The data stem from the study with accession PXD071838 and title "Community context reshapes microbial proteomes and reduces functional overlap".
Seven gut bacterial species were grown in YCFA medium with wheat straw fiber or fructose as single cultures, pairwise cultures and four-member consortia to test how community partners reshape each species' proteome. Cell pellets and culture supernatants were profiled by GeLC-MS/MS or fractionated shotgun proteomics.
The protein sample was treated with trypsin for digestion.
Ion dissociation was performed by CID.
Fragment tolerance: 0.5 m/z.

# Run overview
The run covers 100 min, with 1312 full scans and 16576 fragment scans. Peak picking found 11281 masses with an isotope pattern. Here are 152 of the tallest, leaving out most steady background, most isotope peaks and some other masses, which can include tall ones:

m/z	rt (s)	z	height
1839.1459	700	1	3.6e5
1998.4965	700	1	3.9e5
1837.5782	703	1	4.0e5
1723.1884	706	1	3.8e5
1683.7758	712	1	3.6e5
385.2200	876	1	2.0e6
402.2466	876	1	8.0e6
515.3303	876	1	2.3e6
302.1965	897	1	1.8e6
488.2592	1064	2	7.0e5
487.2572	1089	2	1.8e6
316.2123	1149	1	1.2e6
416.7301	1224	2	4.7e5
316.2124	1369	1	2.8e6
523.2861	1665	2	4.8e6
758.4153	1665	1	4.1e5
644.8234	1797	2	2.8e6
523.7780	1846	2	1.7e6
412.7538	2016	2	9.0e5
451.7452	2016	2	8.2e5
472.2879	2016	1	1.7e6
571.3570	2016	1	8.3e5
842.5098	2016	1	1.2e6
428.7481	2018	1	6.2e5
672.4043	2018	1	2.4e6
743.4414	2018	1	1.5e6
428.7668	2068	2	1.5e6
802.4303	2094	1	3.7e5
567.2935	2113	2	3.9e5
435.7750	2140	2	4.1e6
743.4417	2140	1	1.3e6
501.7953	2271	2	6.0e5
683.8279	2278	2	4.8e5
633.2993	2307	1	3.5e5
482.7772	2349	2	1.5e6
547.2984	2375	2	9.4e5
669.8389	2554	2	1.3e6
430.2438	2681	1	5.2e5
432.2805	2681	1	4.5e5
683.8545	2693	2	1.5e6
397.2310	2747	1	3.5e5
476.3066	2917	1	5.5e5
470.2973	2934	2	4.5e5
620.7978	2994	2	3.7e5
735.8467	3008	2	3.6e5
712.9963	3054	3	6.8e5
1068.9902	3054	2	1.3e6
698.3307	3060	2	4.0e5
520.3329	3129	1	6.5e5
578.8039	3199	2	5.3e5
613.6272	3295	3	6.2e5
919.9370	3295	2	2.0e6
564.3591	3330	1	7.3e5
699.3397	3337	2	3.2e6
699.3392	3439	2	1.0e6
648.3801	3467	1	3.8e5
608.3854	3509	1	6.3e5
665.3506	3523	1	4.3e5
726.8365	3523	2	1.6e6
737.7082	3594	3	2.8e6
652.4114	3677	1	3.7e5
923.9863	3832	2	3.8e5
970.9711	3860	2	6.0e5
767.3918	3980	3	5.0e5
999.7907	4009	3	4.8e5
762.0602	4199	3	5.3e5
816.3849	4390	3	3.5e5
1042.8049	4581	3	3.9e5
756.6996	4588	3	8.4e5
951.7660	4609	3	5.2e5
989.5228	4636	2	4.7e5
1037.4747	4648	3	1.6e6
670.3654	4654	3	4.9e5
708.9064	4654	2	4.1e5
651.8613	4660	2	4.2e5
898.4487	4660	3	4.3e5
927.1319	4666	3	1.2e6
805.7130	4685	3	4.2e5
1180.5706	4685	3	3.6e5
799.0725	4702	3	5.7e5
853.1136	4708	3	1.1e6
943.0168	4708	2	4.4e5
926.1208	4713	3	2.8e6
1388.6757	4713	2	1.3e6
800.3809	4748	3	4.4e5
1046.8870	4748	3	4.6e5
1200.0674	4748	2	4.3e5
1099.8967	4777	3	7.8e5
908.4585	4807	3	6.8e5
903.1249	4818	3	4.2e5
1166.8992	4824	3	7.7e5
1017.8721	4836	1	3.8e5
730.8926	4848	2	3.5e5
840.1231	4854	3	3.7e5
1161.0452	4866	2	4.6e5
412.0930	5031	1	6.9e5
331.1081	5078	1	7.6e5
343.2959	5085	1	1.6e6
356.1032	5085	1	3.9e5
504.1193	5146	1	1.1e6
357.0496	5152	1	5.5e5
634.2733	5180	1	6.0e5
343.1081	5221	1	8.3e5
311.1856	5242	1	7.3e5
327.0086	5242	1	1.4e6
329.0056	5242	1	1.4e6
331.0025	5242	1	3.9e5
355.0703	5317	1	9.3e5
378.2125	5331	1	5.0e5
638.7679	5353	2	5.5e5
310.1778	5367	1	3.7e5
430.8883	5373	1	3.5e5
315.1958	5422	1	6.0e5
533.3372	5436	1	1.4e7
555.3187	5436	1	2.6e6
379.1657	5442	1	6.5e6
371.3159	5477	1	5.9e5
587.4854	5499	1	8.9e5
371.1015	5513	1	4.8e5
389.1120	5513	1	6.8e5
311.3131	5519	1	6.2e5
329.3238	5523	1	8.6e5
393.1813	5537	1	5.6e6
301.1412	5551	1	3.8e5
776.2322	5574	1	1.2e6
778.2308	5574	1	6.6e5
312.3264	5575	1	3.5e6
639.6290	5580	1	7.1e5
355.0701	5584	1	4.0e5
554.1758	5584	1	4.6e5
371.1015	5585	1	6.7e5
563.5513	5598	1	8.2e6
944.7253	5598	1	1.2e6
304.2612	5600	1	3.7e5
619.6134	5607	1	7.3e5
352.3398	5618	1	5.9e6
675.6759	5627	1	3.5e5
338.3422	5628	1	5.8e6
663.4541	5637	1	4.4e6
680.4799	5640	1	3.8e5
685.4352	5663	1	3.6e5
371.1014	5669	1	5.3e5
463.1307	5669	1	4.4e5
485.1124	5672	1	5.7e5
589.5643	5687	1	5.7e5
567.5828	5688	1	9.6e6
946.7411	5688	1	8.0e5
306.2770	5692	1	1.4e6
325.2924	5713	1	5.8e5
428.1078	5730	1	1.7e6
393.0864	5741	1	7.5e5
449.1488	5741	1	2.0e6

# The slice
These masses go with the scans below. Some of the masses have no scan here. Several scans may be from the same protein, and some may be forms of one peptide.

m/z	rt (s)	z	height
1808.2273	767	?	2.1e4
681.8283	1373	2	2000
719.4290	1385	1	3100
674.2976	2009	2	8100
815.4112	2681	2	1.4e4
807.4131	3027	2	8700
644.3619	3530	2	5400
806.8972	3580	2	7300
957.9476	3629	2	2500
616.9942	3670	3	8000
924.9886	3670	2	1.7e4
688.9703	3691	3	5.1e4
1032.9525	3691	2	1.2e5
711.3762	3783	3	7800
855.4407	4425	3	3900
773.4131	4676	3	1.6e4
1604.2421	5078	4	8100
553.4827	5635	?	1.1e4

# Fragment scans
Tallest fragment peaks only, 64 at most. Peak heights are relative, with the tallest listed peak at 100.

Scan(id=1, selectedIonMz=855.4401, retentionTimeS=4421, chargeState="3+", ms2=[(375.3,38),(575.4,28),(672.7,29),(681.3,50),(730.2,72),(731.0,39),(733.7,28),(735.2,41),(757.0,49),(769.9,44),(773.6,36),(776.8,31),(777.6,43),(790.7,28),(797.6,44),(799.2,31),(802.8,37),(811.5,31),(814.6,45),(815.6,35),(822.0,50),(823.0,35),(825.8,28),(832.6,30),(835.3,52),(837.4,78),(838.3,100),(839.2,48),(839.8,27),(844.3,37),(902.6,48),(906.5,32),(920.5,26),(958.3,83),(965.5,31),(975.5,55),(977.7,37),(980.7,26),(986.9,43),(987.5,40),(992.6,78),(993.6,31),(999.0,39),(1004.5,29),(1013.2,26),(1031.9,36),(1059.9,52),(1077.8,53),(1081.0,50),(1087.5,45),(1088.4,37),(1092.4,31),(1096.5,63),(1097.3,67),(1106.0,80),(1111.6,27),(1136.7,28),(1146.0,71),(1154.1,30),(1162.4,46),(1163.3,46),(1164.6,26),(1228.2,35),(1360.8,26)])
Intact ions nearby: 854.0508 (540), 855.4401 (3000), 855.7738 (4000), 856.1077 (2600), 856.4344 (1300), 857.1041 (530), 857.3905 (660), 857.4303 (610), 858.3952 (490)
Ions assigned:
375.3  y3+ +VEK
992.6  y9+
838.3  y16++
1106.0  y22++
1162.4  y23++ +L
832.6  b9+
1360.8  b15+
681.3  b15++
844.3  b18++ +VLD
575.4  b6+ or y5+
993.6  y9+ isotope
Suggested sequence: AAVLGYGTVGSGVVEVLDTNSAEVEK (prob. 0.90)
Source protein: Homoserine dehydrogenase (SAMN02745229_03844, A0A1M6F3M6, Butyrivibrio fibrisolvens)

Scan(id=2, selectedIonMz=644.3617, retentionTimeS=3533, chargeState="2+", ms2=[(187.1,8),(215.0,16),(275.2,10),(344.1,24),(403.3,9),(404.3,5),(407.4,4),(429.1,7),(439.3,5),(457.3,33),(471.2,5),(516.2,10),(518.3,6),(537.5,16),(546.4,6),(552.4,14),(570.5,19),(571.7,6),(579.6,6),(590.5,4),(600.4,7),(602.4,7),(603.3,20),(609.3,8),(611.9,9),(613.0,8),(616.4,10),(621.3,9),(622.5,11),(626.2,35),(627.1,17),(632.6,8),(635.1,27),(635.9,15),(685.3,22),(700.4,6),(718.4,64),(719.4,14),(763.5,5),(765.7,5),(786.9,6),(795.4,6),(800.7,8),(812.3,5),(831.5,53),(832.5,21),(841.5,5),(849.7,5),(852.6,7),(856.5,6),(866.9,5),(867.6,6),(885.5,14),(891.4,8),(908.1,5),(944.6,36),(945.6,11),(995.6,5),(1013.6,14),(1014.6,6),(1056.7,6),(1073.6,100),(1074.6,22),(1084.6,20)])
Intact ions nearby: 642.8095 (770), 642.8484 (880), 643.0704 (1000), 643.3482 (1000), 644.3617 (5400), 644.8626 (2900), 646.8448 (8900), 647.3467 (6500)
Ions assigned:
275.2  y3+ +AGK
403.3  y4+ +Q
516.2  y5+ +L
603.3  y6+ +S
718.4  y7+ +D
831.5  y8+ +I
944.6  y9+ +I
1073.6  y10+ +E
537.5  y10++
344.1  b3+ +TIE
457.3  b4+ +I
570.5  b5+ +I
685.3  b6+ +D
885.5  b8+ +SL
1013.6  b9+ +Q
1084.6  b10+ +A
700.4  y7-H2O+
439.3  b4-H2O+
552.4  b5-H2O+
867.6  b8-H2O+
995.6  b9-H2O+
187.1  a2+ or y2-NH3+
719.4  y7+ isotope
832.5  y8+ isotope
945.6  y9+ isotope
1014.6  b9+ isotope
1074.6  y10+ isotope
Suggested sequence: TIEIIDSLQAGK (prob. 0.99)
Source protein: Putative multiple sugar transport system substrate-binding protein (SAMN02745229_01101, A0A1M5WNV7, Butyrivibrio fibrisolvens)

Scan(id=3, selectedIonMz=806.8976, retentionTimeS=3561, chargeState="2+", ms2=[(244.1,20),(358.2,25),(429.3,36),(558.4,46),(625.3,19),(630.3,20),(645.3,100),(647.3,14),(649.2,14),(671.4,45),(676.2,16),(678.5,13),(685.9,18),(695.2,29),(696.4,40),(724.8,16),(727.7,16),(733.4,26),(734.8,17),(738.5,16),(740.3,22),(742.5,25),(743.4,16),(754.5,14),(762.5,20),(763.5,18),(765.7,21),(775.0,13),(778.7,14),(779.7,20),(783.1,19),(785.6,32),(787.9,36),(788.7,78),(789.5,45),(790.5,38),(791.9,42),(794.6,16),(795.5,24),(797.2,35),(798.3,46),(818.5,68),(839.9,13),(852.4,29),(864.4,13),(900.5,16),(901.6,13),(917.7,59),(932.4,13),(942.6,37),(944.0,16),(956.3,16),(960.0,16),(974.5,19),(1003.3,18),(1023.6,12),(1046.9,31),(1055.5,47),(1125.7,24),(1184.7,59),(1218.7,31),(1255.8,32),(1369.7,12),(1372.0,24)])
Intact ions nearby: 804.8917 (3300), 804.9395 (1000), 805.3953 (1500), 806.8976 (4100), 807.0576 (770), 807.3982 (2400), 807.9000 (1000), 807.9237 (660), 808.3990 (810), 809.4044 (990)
Ions assigned:
244.1  y2+ +PK
358.2  y3+ +N
429.3  y4+ +A
558.4  y5+ +E
671.4  y6+ +I
818.5  y7+ +M(ox)
917.7  y8+ +V
1046.9  y9+ +E
1218.7  y11+ +GD
645.3  y12++ +A
695.2  y13++ +V
696.4  b7+
795.5  b8+ +V
942.6  b9+ +M(ox)
1055.5  b10+ +I
1184.7  b11+ +E
1255.8  b12+ +A
1369.7  b13+ +N
900.5  y8-NH3+
678.5  b7-H2O+
798.3  precursor-H2O++
Suggested sequence: (pyro)-QLVAGDEVM(ox)IEANPK (prob. 0.99)
Source protein: DNA-directed RNA polymerase subunit omega (rpoZ, A0A1M5X433, Butyrivibrio fibrisolvens)

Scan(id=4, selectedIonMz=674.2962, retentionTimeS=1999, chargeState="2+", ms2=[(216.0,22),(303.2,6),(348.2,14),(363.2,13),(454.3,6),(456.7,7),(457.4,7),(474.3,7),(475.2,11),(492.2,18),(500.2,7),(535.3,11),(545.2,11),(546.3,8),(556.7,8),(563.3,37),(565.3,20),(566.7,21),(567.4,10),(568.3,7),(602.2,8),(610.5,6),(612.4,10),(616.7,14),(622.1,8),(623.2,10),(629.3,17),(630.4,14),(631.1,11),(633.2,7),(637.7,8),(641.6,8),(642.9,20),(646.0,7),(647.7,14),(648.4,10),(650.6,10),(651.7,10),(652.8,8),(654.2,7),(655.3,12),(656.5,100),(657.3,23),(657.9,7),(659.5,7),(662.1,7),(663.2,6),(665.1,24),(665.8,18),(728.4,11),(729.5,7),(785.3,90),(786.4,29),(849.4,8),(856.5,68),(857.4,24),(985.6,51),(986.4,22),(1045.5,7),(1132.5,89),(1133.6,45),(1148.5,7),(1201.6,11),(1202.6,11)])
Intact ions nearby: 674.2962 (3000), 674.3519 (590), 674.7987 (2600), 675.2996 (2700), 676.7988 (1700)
Ions assigned:
303.2  y3+ +GVK
565.3  y5+ +M(ox)D
728.4  y6+ +Y
785.3  y7+ +G
856.5  y8+ +A
985.6  y9+ +E
1132.5  y10+ +F
566.7  y10++
216.0  b2+ +SQ
363.2  b3+ +F
492.2  b4+ +E
563.3  b5+ +A
1045.5  b9+
1201.6  b11+ +GV
474.3  b4-H2O+
475.2  b4-NH3+
545.2  b5-H2O+
602.2  b6-H2O+
535.3  a5+
665.1  precursor-H2O++
786.4  y7+ isotope
857.4  y8+ isotope
1133.6  y10+ isotope
1202.6  b11+ isotope
Suggested sequence: SQFEAGYM(ox)DGVK (prob. 0.99)
Source protein: Multiple sugar transport system permease protein (SAMN02745229_03859, A0A1M6F769, Butyrivibrio fibrisolvens)

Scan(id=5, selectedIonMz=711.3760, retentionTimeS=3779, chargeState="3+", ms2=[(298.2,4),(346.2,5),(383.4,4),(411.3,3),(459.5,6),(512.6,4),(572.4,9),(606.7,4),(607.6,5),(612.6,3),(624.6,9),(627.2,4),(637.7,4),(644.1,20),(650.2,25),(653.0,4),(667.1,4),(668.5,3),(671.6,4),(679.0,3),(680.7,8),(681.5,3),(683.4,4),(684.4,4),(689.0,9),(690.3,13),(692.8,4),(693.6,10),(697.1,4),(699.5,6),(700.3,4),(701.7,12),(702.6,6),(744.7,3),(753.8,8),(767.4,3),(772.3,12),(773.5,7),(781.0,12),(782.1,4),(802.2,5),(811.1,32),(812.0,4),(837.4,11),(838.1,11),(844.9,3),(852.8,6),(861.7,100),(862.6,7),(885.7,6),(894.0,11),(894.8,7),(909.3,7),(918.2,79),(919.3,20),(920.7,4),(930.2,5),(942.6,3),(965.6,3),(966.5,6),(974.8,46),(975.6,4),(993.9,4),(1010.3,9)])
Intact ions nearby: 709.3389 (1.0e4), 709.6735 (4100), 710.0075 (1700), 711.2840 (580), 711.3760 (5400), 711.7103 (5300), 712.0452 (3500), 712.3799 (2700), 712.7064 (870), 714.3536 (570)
Ions assigned:
346.2  y3+ +AQK
572.4  y5+ +LI
772.3  y7+ +AE
624.6  y11++
689.0  y12++ +E
811.1  y14++ +DE
861.7  y15++ +T
918.2  y16++ +L
974.8  y17++ +I
650.2  y17+++
1010.3  y18++ +A
298.2  b3+ +LAI
411.3  b4+ +L
627.2  b6+ +TD
781.0  b14++
837.4  b15++ +L
894.0  b16++ +I
683.4  y6-H2O+
773.5  y7+ isotope
Suggested sequence: LAILTDEEKEAM(ox)AELIAQK (prob. 0.99)
Source protein: DNA-directed RNA polymerase subunit omega (rpoZ, A0A1M5X433, Butyrivibrio fibrisolvens)

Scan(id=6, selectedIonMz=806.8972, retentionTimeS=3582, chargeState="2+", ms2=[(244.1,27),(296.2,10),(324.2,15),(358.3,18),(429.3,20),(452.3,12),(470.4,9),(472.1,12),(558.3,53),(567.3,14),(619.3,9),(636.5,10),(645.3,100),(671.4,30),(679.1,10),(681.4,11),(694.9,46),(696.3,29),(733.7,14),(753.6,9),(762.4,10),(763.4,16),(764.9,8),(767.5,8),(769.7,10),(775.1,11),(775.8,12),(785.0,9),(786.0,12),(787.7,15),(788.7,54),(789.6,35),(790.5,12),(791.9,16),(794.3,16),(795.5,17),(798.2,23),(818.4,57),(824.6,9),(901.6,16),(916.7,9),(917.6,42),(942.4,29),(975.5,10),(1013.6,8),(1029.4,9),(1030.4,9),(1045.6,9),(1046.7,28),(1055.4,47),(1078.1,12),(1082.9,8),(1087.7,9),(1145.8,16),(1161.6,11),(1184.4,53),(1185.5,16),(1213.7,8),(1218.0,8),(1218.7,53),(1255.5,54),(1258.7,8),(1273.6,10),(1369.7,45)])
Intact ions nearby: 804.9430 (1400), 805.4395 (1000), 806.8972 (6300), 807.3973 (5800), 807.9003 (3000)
The same precursor as scan 3 and at about the same time. Shared peaks include that scan's y5+, y6+, y7+, y8+, y9+, y11+, y12++ and y13++.
Ions assigned:
244.1  y2+ +PK
358.3  y3+ +N
429.3  y4+ +A
558.3  y5+ +E
671.4  y6+ +I
818.4  y7+ +M(ox)
917.6  y8+ +V
1046.7  y9+ +E
1161.6  y10+ +D
1218.7  y11+ +G
645.3  y12++ +A
694.9  y13++ +V
324.2  b3+ +(pyro)-QLV
452.3  b5+ +AG
567.3  b6+ +D
696.3  b7+ +E
795.5  b8+ +V
942.4  b9+ +M(ox)
1055.4  b10+ +I
1184.4  b11+ +E
1255.5  b12+ +A
1369.7  b13+ +N
1029.4  y9-NH3+
296.2  a3+
767.5  a8+
798.2  precursor-H2O++
1185.5  b11+ isotope
Suggested sequence: (pyro)-QLVAGDEVM(ox)IEANPK (prob. 0.99)
Source protein: DNA-directed RNA polymerase subunit omega (rpoZ, A0A1M5X433, Butyrivibrio fibrisolvens)

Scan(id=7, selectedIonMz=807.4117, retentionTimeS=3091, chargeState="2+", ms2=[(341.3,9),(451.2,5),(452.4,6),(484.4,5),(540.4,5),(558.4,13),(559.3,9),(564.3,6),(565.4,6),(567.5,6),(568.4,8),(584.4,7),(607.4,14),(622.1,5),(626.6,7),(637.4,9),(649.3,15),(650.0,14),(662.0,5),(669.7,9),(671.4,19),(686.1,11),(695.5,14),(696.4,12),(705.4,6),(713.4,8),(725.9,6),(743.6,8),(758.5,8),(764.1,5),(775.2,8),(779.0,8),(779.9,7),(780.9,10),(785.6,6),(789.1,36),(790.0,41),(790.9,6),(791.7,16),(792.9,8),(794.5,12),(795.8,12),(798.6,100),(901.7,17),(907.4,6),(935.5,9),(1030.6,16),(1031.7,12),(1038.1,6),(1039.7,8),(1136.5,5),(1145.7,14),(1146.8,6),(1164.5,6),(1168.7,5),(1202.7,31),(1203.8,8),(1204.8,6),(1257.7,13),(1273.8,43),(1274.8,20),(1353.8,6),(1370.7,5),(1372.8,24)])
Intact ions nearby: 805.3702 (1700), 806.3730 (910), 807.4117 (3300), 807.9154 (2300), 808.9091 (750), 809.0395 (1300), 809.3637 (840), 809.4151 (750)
Ions assigned:
558.4  y5+
671.4  y6+ +I
901.7  y8+ +VM
1030.6  y9+ +E
1145.7  y10+ +D
1202.7  y11+ +G
1273.8  y12+ +A
637.4  y12++
1372.8  y13+ +V
743.6  y14++ +L
341.3  b3+ +QLV
584.4  b6+ +AGD
713.4  b7+ +E
1370.7  b13+
540.4  y5-H2O+
785.6  y7-NH3+
564.3  y10-H2O++
452.4  b5-NH3+
567.5  b6-NH3+
695.5  b7-H2O+
794.5  b8-H2O+
1039.7  b10-NH3+
1168.7  b11-NH3+
1353.8  b13-NH3+
798.6  precursor-H2O++
1031.7  y9+ isotope
1146.8  y10+ isotope
1203.8  y11+ isotope
1274.8  y12+ isotope
Suggested sequence: QLVAGDEVMIEANPK (prob. 0.99)
Source protein: DNA-directed RNA polymerase subunit omega (rpoZ, A0A1M5X433, Butyrivibrio fibrisolvens)

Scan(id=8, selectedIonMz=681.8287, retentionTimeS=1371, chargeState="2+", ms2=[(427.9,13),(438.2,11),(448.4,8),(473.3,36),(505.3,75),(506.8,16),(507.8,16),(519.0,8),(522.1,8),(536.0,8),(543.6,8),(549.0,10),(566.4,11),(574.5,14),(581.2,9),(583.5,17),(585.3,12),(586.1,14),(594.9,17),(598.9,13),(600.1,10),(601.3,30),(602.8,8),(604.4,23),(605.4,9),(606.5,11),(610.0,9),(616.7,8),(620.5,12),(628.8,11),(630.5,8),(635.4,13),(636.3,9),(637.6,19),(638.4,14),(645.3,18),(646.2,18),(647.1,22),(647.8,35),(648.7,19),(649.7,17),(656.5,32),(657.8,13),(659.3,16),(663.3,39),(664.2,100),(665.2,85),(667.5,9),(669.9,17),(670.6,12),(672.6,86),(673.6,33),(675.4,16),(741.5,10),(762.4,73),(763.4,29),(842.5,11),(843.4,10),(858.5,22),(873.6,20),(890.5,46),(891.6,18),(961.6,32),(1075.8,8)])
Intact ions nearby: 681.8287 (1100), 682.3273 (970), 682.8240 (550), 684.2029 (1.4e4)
Ions assigned:
505.3  y5+
604.4  y6+ +V
675.4  y7+ +A
762.4  y8+ +S
890.5  y9+ +Q
961.6  y10+ +A
602.8  y12++ +EN
473.3  b5+
601.3  b6+ +Q
858.5  b9+ +SAV
741.5  b8-H2O+
672.6  precursor-H2O++
605.4  y6+ isotope
763.4  y8+ isotope
891.6  y9+ isotope
Suggested sequence: ASENAQSAVSDGVK (prob. 0.99)
Source protein: Methyl-accepting chemotaxis protein (SAMN02745229_00835, A0A1M5V1Y8, Butyrivibrio fibrisolvens)

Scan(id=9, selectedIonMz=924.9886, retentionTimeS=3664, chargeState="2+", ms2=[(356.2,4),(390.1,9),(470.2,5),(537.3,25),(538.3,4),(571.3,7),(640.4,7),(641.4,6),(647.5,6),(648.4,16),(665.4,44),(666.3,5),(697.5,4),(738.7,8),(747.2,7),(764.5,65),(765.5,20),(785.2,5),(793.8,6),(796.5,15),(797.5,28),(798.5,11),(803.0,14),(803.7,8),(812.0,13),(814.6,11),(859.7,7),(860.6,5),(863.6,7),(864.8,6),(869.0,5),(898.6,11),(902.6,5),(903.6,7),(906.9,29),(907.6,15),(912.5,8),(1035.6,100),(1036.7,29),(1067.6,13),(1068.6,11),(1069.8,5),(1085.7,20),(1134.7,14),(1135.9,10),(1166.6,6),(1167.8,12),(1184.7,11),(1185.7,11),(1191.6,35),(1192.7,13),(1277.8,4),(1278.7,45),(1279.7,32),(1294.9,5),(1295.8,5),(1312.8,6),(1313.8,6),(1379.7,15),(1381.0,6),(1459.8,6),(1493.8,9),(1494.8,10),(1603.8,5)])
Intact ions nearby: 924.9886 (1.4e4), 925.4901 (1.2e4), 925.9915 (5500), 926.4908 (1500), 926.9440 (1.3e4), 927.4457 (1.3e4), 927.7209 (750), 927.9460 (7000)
Ions assigned:
390.1  y4+
537.3  y5+ +F
665.4  y6+ +Q
764.5  y7+ +V
863.6  y8+ +V
1035.6  y10+ +DG
1134.7  y11+ +V
1191.6  y12+ +G
1278.7  y13+ +S
1379.7  y14+ +T
1493.8  y15+ +N
812.0  y16++ +E
356.2  b3+ +LLE
470.2  b4+ +N
571.3  b5+ +T
814.6  b8+ +SGV
1085.7  b11+ +DGV
1184.7  b12+ +V
1312.8  b13+ +Q
1459.8  b14+ +F
1603.8  b16+ +GS
647.5  y6-H2O+
648.4  y6-NH3+
902.6  y9-H2O+
903.6  y9-NH3+
803.0  y16-H2O++
640.4  b6-H2O+
796.5  b8-H2O+
797.5  b8-NH3+
912.5  b9-NH3+
1067.6  b11-H2O+
1166.6  b12-H2O+
1295.8  b13-NH3+
538.3  y5+ isotope
666.3  y6+ isotope
765.5  y7+ isotope
798.5  b8-NH3+ isotope
1036.7  y10+ isotope
1192.7  y12+ isotope
1279.7  y13+ isotope
1313.8  b13+ isotope
1494.8  y15+ isotope
Suggested sequence: LLENTSGVDGVVQFGSVK (prob. 0.99)
Source protein: Putative multiple sugar transport system substrate-binding protein (SAMN02745229_01101, A0A1M5WNV7, Butyrivibrio fibrisolvens)

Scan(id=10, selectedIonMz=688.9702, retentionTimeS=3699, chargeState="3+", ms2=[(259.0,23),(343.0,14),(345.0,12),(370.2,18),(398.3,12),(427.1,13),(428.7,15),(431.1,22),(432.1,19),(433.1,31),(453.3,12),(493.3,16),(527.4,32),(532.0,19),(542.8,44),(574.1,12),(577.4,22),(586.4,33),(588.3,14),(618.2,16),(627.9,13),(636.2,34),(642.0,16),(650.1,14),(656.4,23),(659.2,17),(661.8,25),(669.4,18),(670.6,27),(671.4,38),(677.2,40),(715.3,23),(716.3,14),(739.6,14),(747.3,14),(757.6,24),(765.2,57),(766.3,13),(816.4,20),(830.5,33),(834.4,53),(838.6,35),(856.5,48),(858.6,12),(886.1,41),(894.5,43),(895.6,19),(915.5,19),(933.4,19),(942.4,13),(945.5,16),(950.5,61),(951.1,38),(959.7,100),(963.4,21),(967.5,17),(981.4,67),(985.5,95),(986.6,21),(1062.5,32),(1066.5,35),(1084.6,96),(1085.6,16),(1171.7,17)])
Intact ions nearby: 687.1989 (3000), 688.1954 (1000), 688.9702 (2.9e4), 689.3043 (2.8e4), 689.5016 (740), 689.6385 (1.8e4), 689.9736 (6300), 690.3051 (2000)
Ions assigned:
636.2  y5+
765.2  y6+ +E
894.5  y7+ +E
981.4  y8+ +S
398.3  b5+
527.4  b6+ +E
656.4  b7+ +E
757.6  b8+ +T
856.5  b9+ +V
428.7  b9++
985.5  b10+ +E
493.3  b10++
1084.6  b11+ +V
542.8  b11++
1171.7  b12+ +S
586.4  b12++
715.3  b14++ +EE
830.5  b16++ +ET
959.7  b18++ +EE
618.2  y5-H2O+
747.3  y6-H2O+
963.4  y8-H2O+
967.5  b10-H2O+
577.4  b12-H2O++
642.0  b13-H2O++
886.1  b17-H2O++
950.5  b18-H2O++
766.3  y6+ isotope
895.6  y7+ isotope
986.6  b10+ isotope
1085.6  b11+ isotope
Suggested sequence: AAAALEETVEVSEEETEEE (prob. 0.99)
Source protein: DNA-directed RNA polymerase subunit omega (rpoZ, A0A1M5X433, Butyrivibrio fibrisolvens)

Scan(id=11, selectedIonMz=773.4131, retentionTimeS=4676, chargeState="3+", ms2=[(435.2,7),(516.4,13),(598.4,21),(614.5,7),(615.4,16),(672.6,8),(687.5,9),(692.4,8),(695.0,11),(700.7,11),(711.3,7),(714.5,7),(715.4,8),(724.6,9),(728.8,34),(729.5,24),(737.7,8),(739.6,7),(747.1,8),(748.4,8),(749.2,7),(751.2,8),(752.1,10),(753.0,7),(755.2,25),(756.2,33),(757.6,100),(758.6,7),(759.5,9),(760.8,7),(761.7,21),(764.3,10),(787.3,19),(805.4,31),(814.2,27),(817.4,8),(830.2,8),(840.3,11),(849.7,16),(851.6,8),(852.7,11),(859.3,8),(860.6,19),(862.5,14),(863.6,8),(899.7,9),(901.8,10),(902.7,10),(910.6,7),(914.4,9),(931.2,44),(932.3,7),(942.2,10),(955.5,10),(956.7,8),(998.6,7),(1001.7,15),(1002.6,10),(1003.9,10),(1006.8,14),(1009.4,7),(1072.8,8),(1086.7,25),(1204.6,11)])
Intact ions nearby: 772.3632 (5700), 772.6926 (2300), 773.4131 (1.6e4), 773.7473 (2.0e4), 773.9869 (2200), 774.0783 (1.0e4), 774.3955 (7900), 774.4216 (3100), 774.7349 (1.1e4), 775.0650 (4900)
Ions assigned:
910.6  y18++
598.4  b6+
860.6  b8+ +M(ox)D
931.2  b9+ +A
737.7  b15++
851.6  b17++ +VE
728.8  b15-H2O++ or b15-NH3++
787.3  y16++ or b16++
914.4  b9-NH3+ or y9-H2O+
1086.7  b22++ or y21-H2O++
932.3  b9+ isotope
Suggested sequence: GALKEVM(ox)DALVADGSVELTAKGK (prob. 0.35); alternatively other (prob. 0.65)
Source protein: Ribonuclease R (rnr, A0A285PUI9, Anaerobutyricum hallii), if the peptide is right

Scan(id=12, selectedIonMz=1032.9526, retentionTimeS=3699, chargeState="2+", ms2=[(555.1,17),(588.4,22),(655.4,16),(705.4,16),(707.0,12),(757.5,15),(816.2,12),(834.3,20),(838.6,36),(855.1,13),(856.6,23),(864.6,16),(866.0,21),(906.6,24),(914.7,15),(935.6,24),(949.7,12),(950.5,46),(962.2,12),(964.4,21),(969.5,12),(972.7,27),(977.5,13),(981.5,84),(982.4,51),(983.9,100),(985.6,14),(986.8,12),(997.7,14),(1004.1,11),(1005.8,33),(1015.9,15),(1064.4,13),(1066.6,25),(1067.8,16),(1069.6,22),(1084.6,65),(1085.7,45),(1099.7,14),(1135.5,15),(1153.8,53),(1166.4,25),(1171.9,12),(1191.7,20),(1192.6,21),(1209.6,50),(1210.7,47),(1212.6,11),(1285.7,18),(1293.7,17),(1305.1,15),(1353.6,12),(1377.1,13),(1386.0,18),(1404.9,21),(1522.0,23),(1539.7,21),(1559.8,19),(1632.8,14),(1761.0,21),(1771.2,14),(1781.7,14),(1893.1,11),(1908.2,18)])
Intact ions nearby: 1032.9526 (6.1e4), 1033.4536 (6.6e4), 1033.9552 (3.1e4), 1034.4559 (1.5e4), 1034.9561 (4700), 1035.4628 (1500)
The same neutral mass as scan 10, at another charge and at about the same time. The peaks in common include that scan's b8+, b9+, b10+, b11+ and y8+.
Ions assigned:
981.5  y8+
1209.6  y10+ +EV
757.5  b8+
856.6  b9+ +V
985.6  b10+ +E
1084.6  b11+ +V
838.6  b9-H2O+
1066.6  b11-H2O+
1153.8  b12-H2O+
982.4  y8+ isotope
1067.8  b11-H2O+ isotope
1085.7  b11+ isotope
1210.7  y10+ isotope
Suggested sequence: AAAALEETVEVSEEETEEE (prob. 0.90)
Source protein: DNA-directed RNA polymerase subunit omega (rpoZ, A0A1M5X433, Butyrivibrio fibrisolvens)

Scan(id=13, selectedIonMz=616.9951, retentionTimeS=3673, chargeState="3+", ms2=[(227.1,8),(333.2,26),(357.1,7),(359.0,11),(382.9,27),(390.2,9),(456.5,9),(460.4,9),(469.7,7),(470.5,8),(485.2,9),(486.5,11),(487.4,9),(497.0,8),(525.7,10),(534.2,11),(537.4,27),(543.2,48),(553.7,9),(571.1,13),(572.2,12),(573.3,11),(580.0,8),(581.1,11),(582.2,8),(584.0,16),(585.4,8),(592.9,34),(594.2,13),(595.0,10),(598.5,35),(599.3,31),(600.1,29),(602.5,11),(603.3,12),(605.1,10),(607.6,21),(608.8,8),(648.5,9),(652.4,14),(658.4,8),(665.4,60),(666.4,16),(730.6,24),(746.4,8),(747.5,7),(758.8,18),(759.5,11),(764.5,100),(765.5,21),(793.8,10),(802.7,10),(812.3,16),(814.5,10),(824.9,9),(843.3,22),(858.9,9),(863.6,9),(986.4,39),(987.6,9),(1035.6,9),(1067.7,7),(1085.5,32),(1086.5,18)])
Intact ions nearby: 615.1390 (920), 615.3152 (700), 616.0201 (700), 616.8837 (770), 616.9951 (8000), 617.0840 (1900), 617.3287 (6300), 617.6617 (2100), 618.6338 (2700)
Same neutral mass as scan 9, at another charge and at about the same time. The peaks in common include scan 9's b11+, y4+, y5+, y6+, y7+, y8+, y10+ and y16++.
Ions assigned:
333.2  y3+ +SVK
390.2  y4+ +G
537.4  y5+ +F
665.4  y6+ +Q
764.5  y7+ +V
382.9  y7++
863.6  y8+ +V
1035.6  y10+ +DG
812.3  y16++
227.1  b2+ +LL
658.4  b6+
814.5  b8+ +GV
986.4  b10+ +DG
1085.5  b11+ +V
543.2  b11++
592.9  b12++ +V
730.6  b14++ +QF
758.8  b15++ +G
802.7  b16++ +S
746.4  y7-H2O+
456.5  b9-H2O++
1067.7  b11-H2O+
584.0  b12-H2O++
666.4  y6+ isotope
765.5  y7+ isotope
987.6  b10+ isotope
1086.5  b11+ isotope
Suggested sequence: LLENTSGVDGVVQFGSVK (prob. 0.99)
Source protein: Putative multiple sugar transport system substrate-binding protein (SAMN02745229_01101, A0A1M5WNV7, Butyrivibrio fibrisolvens)

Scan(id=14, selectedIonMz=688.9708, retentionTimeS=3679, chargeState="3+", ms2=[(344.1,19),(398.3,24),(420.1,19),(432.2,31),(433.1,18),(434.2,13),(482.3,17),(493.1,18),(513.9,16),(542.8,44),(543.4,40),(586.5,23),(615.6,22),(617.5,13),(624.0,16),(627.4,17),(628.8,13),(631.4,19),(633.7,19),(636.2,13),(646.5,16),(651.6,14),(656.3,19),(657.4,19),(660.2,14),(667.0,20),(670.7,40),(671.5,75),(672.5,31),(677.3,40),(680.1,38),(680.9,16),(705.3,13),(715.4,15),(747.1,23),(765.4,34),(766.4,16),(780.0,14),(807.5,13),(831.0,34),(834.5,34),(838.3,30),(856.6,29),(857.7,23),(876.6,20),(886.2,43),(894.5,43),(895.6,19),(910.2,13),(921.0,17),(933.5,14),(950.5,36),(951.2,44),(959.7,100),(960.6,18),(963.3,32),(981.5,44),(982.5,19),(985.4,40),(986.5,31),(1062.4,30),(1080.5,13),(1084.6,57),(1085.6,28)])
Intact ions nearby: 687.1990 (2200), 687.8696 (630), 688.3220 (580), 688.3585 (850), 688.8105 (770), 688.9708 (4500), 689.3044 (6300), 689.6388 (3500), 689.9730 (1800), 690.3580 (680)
The same neutral mass as scan 12, at another charge and at about the same time. Shared peaks include that scan's b9+, b11+ and y8+.
Ions assigned:
636.2  y5+
765.4  y6+ +E
894.5  y7+ +E
981.5  y8+ +S
1080.5  y9+ +V
398.3  b5+
856.6  b9+
1084.6  b11+ +EV
542.8  b11++
586.5  b12++ +S
715.4  b14++ +EE
780.0  b15++ +E
959.7  b18++ +TEE
886.2  b17-H2O++
950.5  b18-H2O++
766.4  y6+ isotope
895.6  y7+ isotope
982.5  y8+ isotope
1085.6  b11+ isotope
Suggested sequence: AAAALEETVEVSEEETEEE (prob. 0.90)
Source protein: DNA-directed RNA polymerase subunit omega (rpoZ, A0A1M5X433, Butyrivibrio fibrisolvens)

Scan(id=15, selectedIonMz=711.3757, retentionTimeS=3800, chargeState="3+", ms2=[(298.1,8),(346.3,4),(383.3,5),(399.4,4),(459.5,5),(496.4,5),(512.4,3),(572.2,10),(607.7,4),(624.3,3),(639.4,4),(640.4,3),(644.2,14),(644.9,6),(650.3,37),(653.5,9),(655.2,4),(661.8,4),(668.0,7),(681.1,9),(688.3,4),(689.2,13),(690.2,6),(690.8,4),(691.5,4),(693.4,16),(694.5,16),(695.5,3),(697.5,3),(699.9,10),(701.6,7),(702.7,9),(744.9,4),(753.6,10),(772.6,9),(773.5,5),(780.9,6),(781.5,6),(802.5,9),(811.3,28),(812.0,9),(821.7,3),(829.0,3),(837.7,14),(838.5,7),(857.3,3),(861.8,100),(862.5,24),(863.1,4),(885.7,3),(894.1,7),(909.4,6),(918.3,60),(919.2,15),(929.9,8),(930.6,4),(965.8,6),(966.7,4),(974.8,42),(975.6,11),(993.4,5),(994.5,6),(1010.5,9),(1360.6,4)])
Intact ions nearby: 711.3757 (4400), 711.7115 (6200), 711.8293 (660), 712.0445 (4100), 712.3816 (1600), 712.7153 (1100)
The same precursor as scan 5 and at about the same time. Shared peaks include scan 5's y11++, y12++, y14++, y15++, y16++, y17++, y17+++ and y18++.
Ions assigned:
572.2  y5+
624.3  y11++
689.2  y12++ +E
753.6  y13++ +E
811.3  y14++ +D
861.8  y15++ +T
918.3  y16++ +L
974.8  y17++ +I
650.3  y17+++
1010.5  y18++ +A
298.1  b3+ +LAI
512.4  b5+ +LT
1360.6  b12+
681.1  b12++
780.9  b14++ +AE
837.7  b15++ +L
894.1  b16++ +I
929.9  b17++ +A
993.4  b18++ +Q
644.2  y17-H2O+++ or y17-NH3+++
772.6  y7+ or b14-NH3++
Suggested sequence: LAILTDEEKEAM(ox)AELIAQK (prob. 0.99)
Source protein: DNA-directed RNA polymerase subunit omega (rpoZ, A0A1M5X433, Butyrivibrio fibrisolvens)

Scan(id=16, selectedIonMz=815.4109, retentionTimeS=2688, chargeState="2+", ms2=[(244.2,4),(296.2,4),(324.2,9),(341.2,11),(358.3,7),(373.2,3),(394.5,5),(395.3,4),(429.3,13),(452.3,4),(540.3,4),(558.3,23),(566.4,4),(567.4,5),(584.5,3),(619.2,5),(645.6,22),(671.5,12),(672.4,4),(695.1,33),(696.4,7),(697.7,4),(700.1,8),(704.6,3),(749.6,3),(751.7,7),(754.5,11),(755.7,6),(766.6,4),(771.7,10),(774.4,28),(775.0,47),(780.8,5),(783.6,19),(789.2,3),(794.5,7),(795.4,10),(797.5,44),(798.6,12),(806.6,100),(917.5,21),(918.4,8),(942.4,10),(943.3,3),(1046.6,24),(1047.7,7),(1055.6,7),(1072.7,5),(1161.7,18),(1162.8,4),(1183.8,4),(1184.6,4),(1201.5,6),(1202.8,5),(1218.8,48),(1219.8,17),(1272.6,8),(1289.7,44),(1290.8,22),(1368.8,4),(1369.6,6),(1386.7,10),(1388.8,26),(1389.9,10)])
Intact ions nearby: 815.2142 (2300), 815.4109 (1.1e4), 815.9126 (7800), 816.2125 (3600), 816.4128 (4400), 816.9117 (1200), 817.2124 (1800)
Relative to scan 7, the neutral mass is about 16.00 Da heavier. Recurring here: that scan's b6+, y5+ and y6+. Moved by the same mass: that scan's b13+ to 1386.7, y8+ to 917.5, y9+ to 1046.6, y10+ to 1161.7, y11+ to 1218.8.
Ions assigned:
244.2  y2+ +PK
358.3  y3+ +N
429.3  y4+ +A
558.3  y5+ +E
671.5  y6+ +I
917.5  y8+ +VM(ox)
1046.6  y9+ +E
1161.7  y10+ +D
1218.8  y11+ +G
1289.7  y12+ +A
645.6  y12++
1388.8  y13+ +V
695.1  y13++
751.7  y14++ +L
584.5  b6+
1072.7  b10+
1386.7  b13+ +EAN
540.3  y5-H2O+
324.2  b3-NH3+
452.3  b5-NH3+
566.4  b6-H2O+
567.4  b6-NH3+
696.4  b7-NH3+
794.5  b8-H2O+
795.4  b8-NH3+
942.4  b9-NH3+
1055.6  b10-NH3+
1183.8  b11-H2O+
1184.6  b11-NH3+
1368.8  b13-H2O+
1369.6  b13-NH3+
341.2  b3+ or y3-NH3+
806.6  precursor-H2O++
672.4  y6+ isotope
918.4  y8+ isotope
943.3  b9-NH3+ isotope
1047.7  y9+ isotope
1162.8  y10+ isotope
1219.8  y11+ isotope
1290.8  y12+ isotope
1389.9  y13+ isotope
Suggested sequence: QLVAGDEVM(ox)IEANPK (prob. 0.99)
Source protein: DNA-directed RNA polymerase subunit omega (rpoZ, A0A1M5X433, Butyrivibrio fibrisolvens)

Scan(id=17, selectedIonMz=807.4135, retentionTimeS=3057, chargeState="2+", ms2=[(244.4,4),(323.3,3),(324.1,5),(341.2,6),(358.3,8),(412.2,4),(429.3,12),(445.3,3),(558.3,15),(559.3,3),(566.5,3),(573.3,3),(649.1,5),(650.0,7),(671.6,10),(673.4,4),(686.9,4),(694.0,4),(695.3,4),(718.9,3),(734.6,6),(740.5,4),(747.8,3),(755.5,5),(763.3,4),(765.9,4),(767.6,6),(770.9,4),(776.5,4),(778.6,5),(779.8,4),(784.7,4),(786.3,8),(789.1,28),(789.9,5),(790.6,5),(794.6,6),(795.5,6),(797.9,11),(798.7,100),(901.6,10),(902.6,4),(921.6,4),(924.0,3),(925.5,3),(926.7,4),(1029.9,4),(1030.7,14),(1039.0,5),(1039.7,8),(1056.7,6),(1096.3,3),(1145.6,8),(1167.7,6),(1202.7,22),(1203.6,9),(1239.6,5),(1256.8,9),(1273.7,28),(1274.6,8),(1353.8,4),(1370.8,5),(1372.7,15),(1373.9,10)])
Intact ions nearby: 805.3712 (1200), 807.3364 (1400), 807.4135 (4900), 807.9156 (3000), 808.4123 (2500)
The same precursor as scan 7. The peaks in common include scan 7's y5+, y6+, y8+, y9+, y10+, y11+, y12+ and y13+.
Ions assigned:
244.4  y2+ +PK
358.3  y3+ +N
429.3  y4+ +A
558.3  y5+ +E
671.6  y6+ +I
901.6  y8+ +VM
1030.7  y9+ +E
1145.6  y10+ +D
573.3  y10++
1202.7  y11+ +G
1273.7  y12+ +A
1372.7  y13+ +V
686.9  y13++
1056.7  b10+
1256.8  b12+ +EA
1370.8  b13+ +N
323.3  b3-H2O+
324.1  b3-NH3+
566.5  b6-H2O+
695.3  b7-H2O+
794.6  b8-H2O+
925.5  b9-H2O+
1039.7  b10-NH3+
1167.7  b11-H2O+
1239.6  b12-NH3+
1353.8  b13-NH3+
798.7  precursor-H2O++
559.3  y5+ isotope
902.6  y8+ isotope
1203.6  y11+ isotope
1274.6  y12+ isotope
1373.9  y13+ isotope
Suggested sequence: QLVAGDEVMIEANPK (prob. 0.99)
Source protein: DNA-directed RNA polymerase subunit omega (rpoZ, A0A1M5X433, Butyrivibrio fibrisolvens)

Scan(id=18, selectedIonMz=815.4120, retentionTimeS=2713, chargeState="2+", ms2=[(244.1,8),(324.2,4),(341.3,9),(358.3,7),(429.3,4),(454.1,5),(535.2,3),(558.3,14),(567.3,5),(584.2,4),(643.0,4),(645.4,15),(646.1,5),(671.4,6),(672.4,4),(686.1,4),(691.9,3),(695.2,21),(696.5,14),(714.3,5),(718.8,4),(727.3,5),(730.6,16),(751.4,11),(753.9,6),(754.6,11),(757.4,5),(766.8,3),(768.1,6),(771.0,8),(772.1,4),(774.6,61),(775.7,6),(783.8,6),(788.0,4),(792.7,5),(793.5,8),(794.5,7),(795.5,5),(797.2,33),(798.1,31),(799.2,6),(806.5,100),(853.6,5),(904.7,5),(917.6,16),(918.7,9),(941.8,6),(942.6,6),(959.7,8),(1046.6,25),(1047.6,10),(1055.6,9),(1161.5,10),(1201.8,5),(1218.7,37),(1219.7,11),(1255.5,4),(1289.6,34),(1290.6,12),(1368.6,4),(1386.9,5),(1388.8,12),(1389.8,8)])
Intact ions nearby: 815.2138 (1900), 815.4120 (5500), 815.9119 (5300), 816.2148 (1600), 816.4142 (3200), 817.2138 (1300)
The same precursor as scan 16 and at about the same time. Recurring here: that scan's y9+, y10+, y11+, y12+, y12++, y13+, y13++ and y14++.
Ions assigned:
244.1  y2+ +PK
358.3  y3+ +N
429.3  y4+ +A
558.3  y5+ +E
671.4  y6+ +I
917.6  y8+ +VM(ox)
1046.6  y9+ +E
1161.5  y10+ +D
1218.7  y11+ +G
1289.6  y12+ +A
645.4  y12++
1388.8  y13+ +V
695.2  y13++
751.4  y14++ +L
341.3  b3+ +QLV
959.7  b9+
1386.9  b13+
324.2  b3-NH3+
567.3  b6-NH3+
1055.6  b10-NH3+
806.5  precursor-H2O++
918.7  y8+ isotope
1047.6  y9+ isotope
1219.7  y11+ isotope
1290.6  y12+ isotope
1389.8  y13+ isotope
Suggested sequence: QLVAGDEVM(ox)IEANPK (prob. 0.99)
Source protein: DNA-directed RNA polymerase subunit omega (rpoZ, A0A1M5X433, Butyrivibrio fibrisolvens)

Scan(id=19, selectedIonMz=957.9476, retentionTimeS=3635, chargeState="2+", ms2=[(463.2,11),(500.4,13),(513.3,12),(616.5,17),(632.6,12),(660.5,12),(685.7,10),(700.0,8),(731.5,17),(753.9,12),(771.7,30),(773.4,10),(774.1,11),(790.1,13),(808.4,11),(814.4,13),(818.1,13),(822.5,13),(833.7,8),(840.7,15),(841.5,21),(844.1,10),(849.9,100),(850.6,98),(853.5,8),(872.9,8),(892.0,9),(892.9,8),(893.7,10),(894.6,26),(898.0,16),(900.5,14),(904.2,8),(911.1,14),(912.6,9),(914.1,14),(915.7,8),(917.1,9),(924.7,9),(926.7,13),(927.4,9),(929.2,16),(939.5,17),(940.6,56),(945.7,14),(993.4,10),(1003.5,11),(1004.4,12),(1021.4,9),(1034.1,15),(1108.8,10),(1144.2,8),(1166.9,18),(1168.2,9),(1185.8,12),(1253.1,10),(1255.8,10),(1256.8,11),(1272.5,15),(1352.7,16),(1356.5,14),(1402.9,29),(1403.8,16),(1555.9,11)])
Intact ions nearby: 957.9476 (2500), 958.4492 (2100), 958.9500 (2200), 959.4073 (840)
Ions assigned:
616.5  y5+
731.5  y6+ +D
894.6  y7+ +Y
1108.8  y9+ +TI
1255.8  y10+ +M(ox)
1402.9  y11+ +F
849.9  y14++ +PQA
513.3  b5+
660.5  b6+ +F
1021.4  b9+ +M(ox)TI
500.4  y4-NH3+
632.6  a6+
1403.8  y11+ isotope
Suggested sequence: TDPQAFM(ox)TIYDVNEVR (prob. 0.90)
Source protein: Uncharacterized membrane-anchored protein YitT, contains DUF161 and DUF2179 domains (SAMN02745229_02421, A0A1M5ZM70, Butyrivibrio fibrisolvens)

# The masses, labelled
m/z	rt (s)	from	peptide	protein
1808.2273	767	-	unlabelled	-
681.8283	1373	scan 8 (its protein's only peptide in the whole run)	ASENAQSAVSDGVK	Methyl-accepting chemotaxis protein (A0A1M5V1Y8) (rests on one peptide)
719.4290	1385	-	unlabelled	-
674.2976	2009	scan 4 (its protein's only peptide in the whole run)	SQFEAGYM(ox)DGVK	Multiple sugar transport system permease protein (A0A1M6F769) (rests on one peptide)
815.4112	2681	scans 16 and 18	QLVAGDEVM(ox)IEANPK	rpoZ
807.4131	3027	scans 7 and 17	QLVAGDEVMIEANPK	rpoZ
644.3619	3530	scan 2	TIEIIDSLQAGK	Putative multiple sugar transport system substrate-binding protein (A0A1M5WNV7)
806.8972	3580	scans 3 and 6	(pyro)-QLVAGDEVM(ox)IEANPK	rpoZ
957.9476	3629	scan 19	TDPQAFM(ox)TIYDVNEVR	Uncharacterized membrane-anchored protein YitT, contains DUF161 and DUF2179 domains (A0A1M5ZM70)
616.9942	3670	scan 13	LLENTSGVDGVVQFGSVK	Putative multiple sugar transport system substrate-binding protein (A0A1M5WNV7)
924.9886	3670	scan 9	LLENTSGVDGVVQFGSVK	Putative multiple sugar transport system substrate-binding protein (A0A1M5WNV7)
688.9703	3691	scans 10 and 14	AAAALEETVEVSEEETEEE	rpoZ
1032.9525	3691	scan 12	AAAALEETVEVSEEETEEE	rpoZ
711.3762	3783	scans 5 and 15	LAILTDEEKEAM(ox)AELIAQK	rpoZ
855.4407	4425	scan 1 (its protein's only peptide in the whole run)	AAVLGYGTVGSGVVEVLDTNSAEVEK	Homoserine dehydrogenase (A0A1M6F3M6) (rests on one peptide)
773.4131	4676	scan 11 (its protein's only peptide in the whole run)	GALKEVM(ox)DALVADGSVELTAKGK (only a guess)	rnr, if the peptide is right (rests on one peptide)
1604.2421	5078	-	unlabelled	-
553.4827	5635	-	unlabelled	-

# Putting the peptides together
- Scans 2, 9 and 13: 2 peptides of Putative multiple sugar transport system substrate-binding protein (SAMN02745229_01101, A0A1M5WNV7, Butyrivibrio fibrisolvens). These scans cover residues 146-163 and 319-330 of its 376 residues.
- Scans 3, 5, 6, 7, 10, 12, 14, 15, 16, 17 and 18: 3 peptides of DNA-directed RNA polymerase subunit omega (rpoZ, A0A1M5X433, Butyrivibrio fibrisolvens). These scans cover residues 41-55, 71-89 and 98-116 of its 116 residues.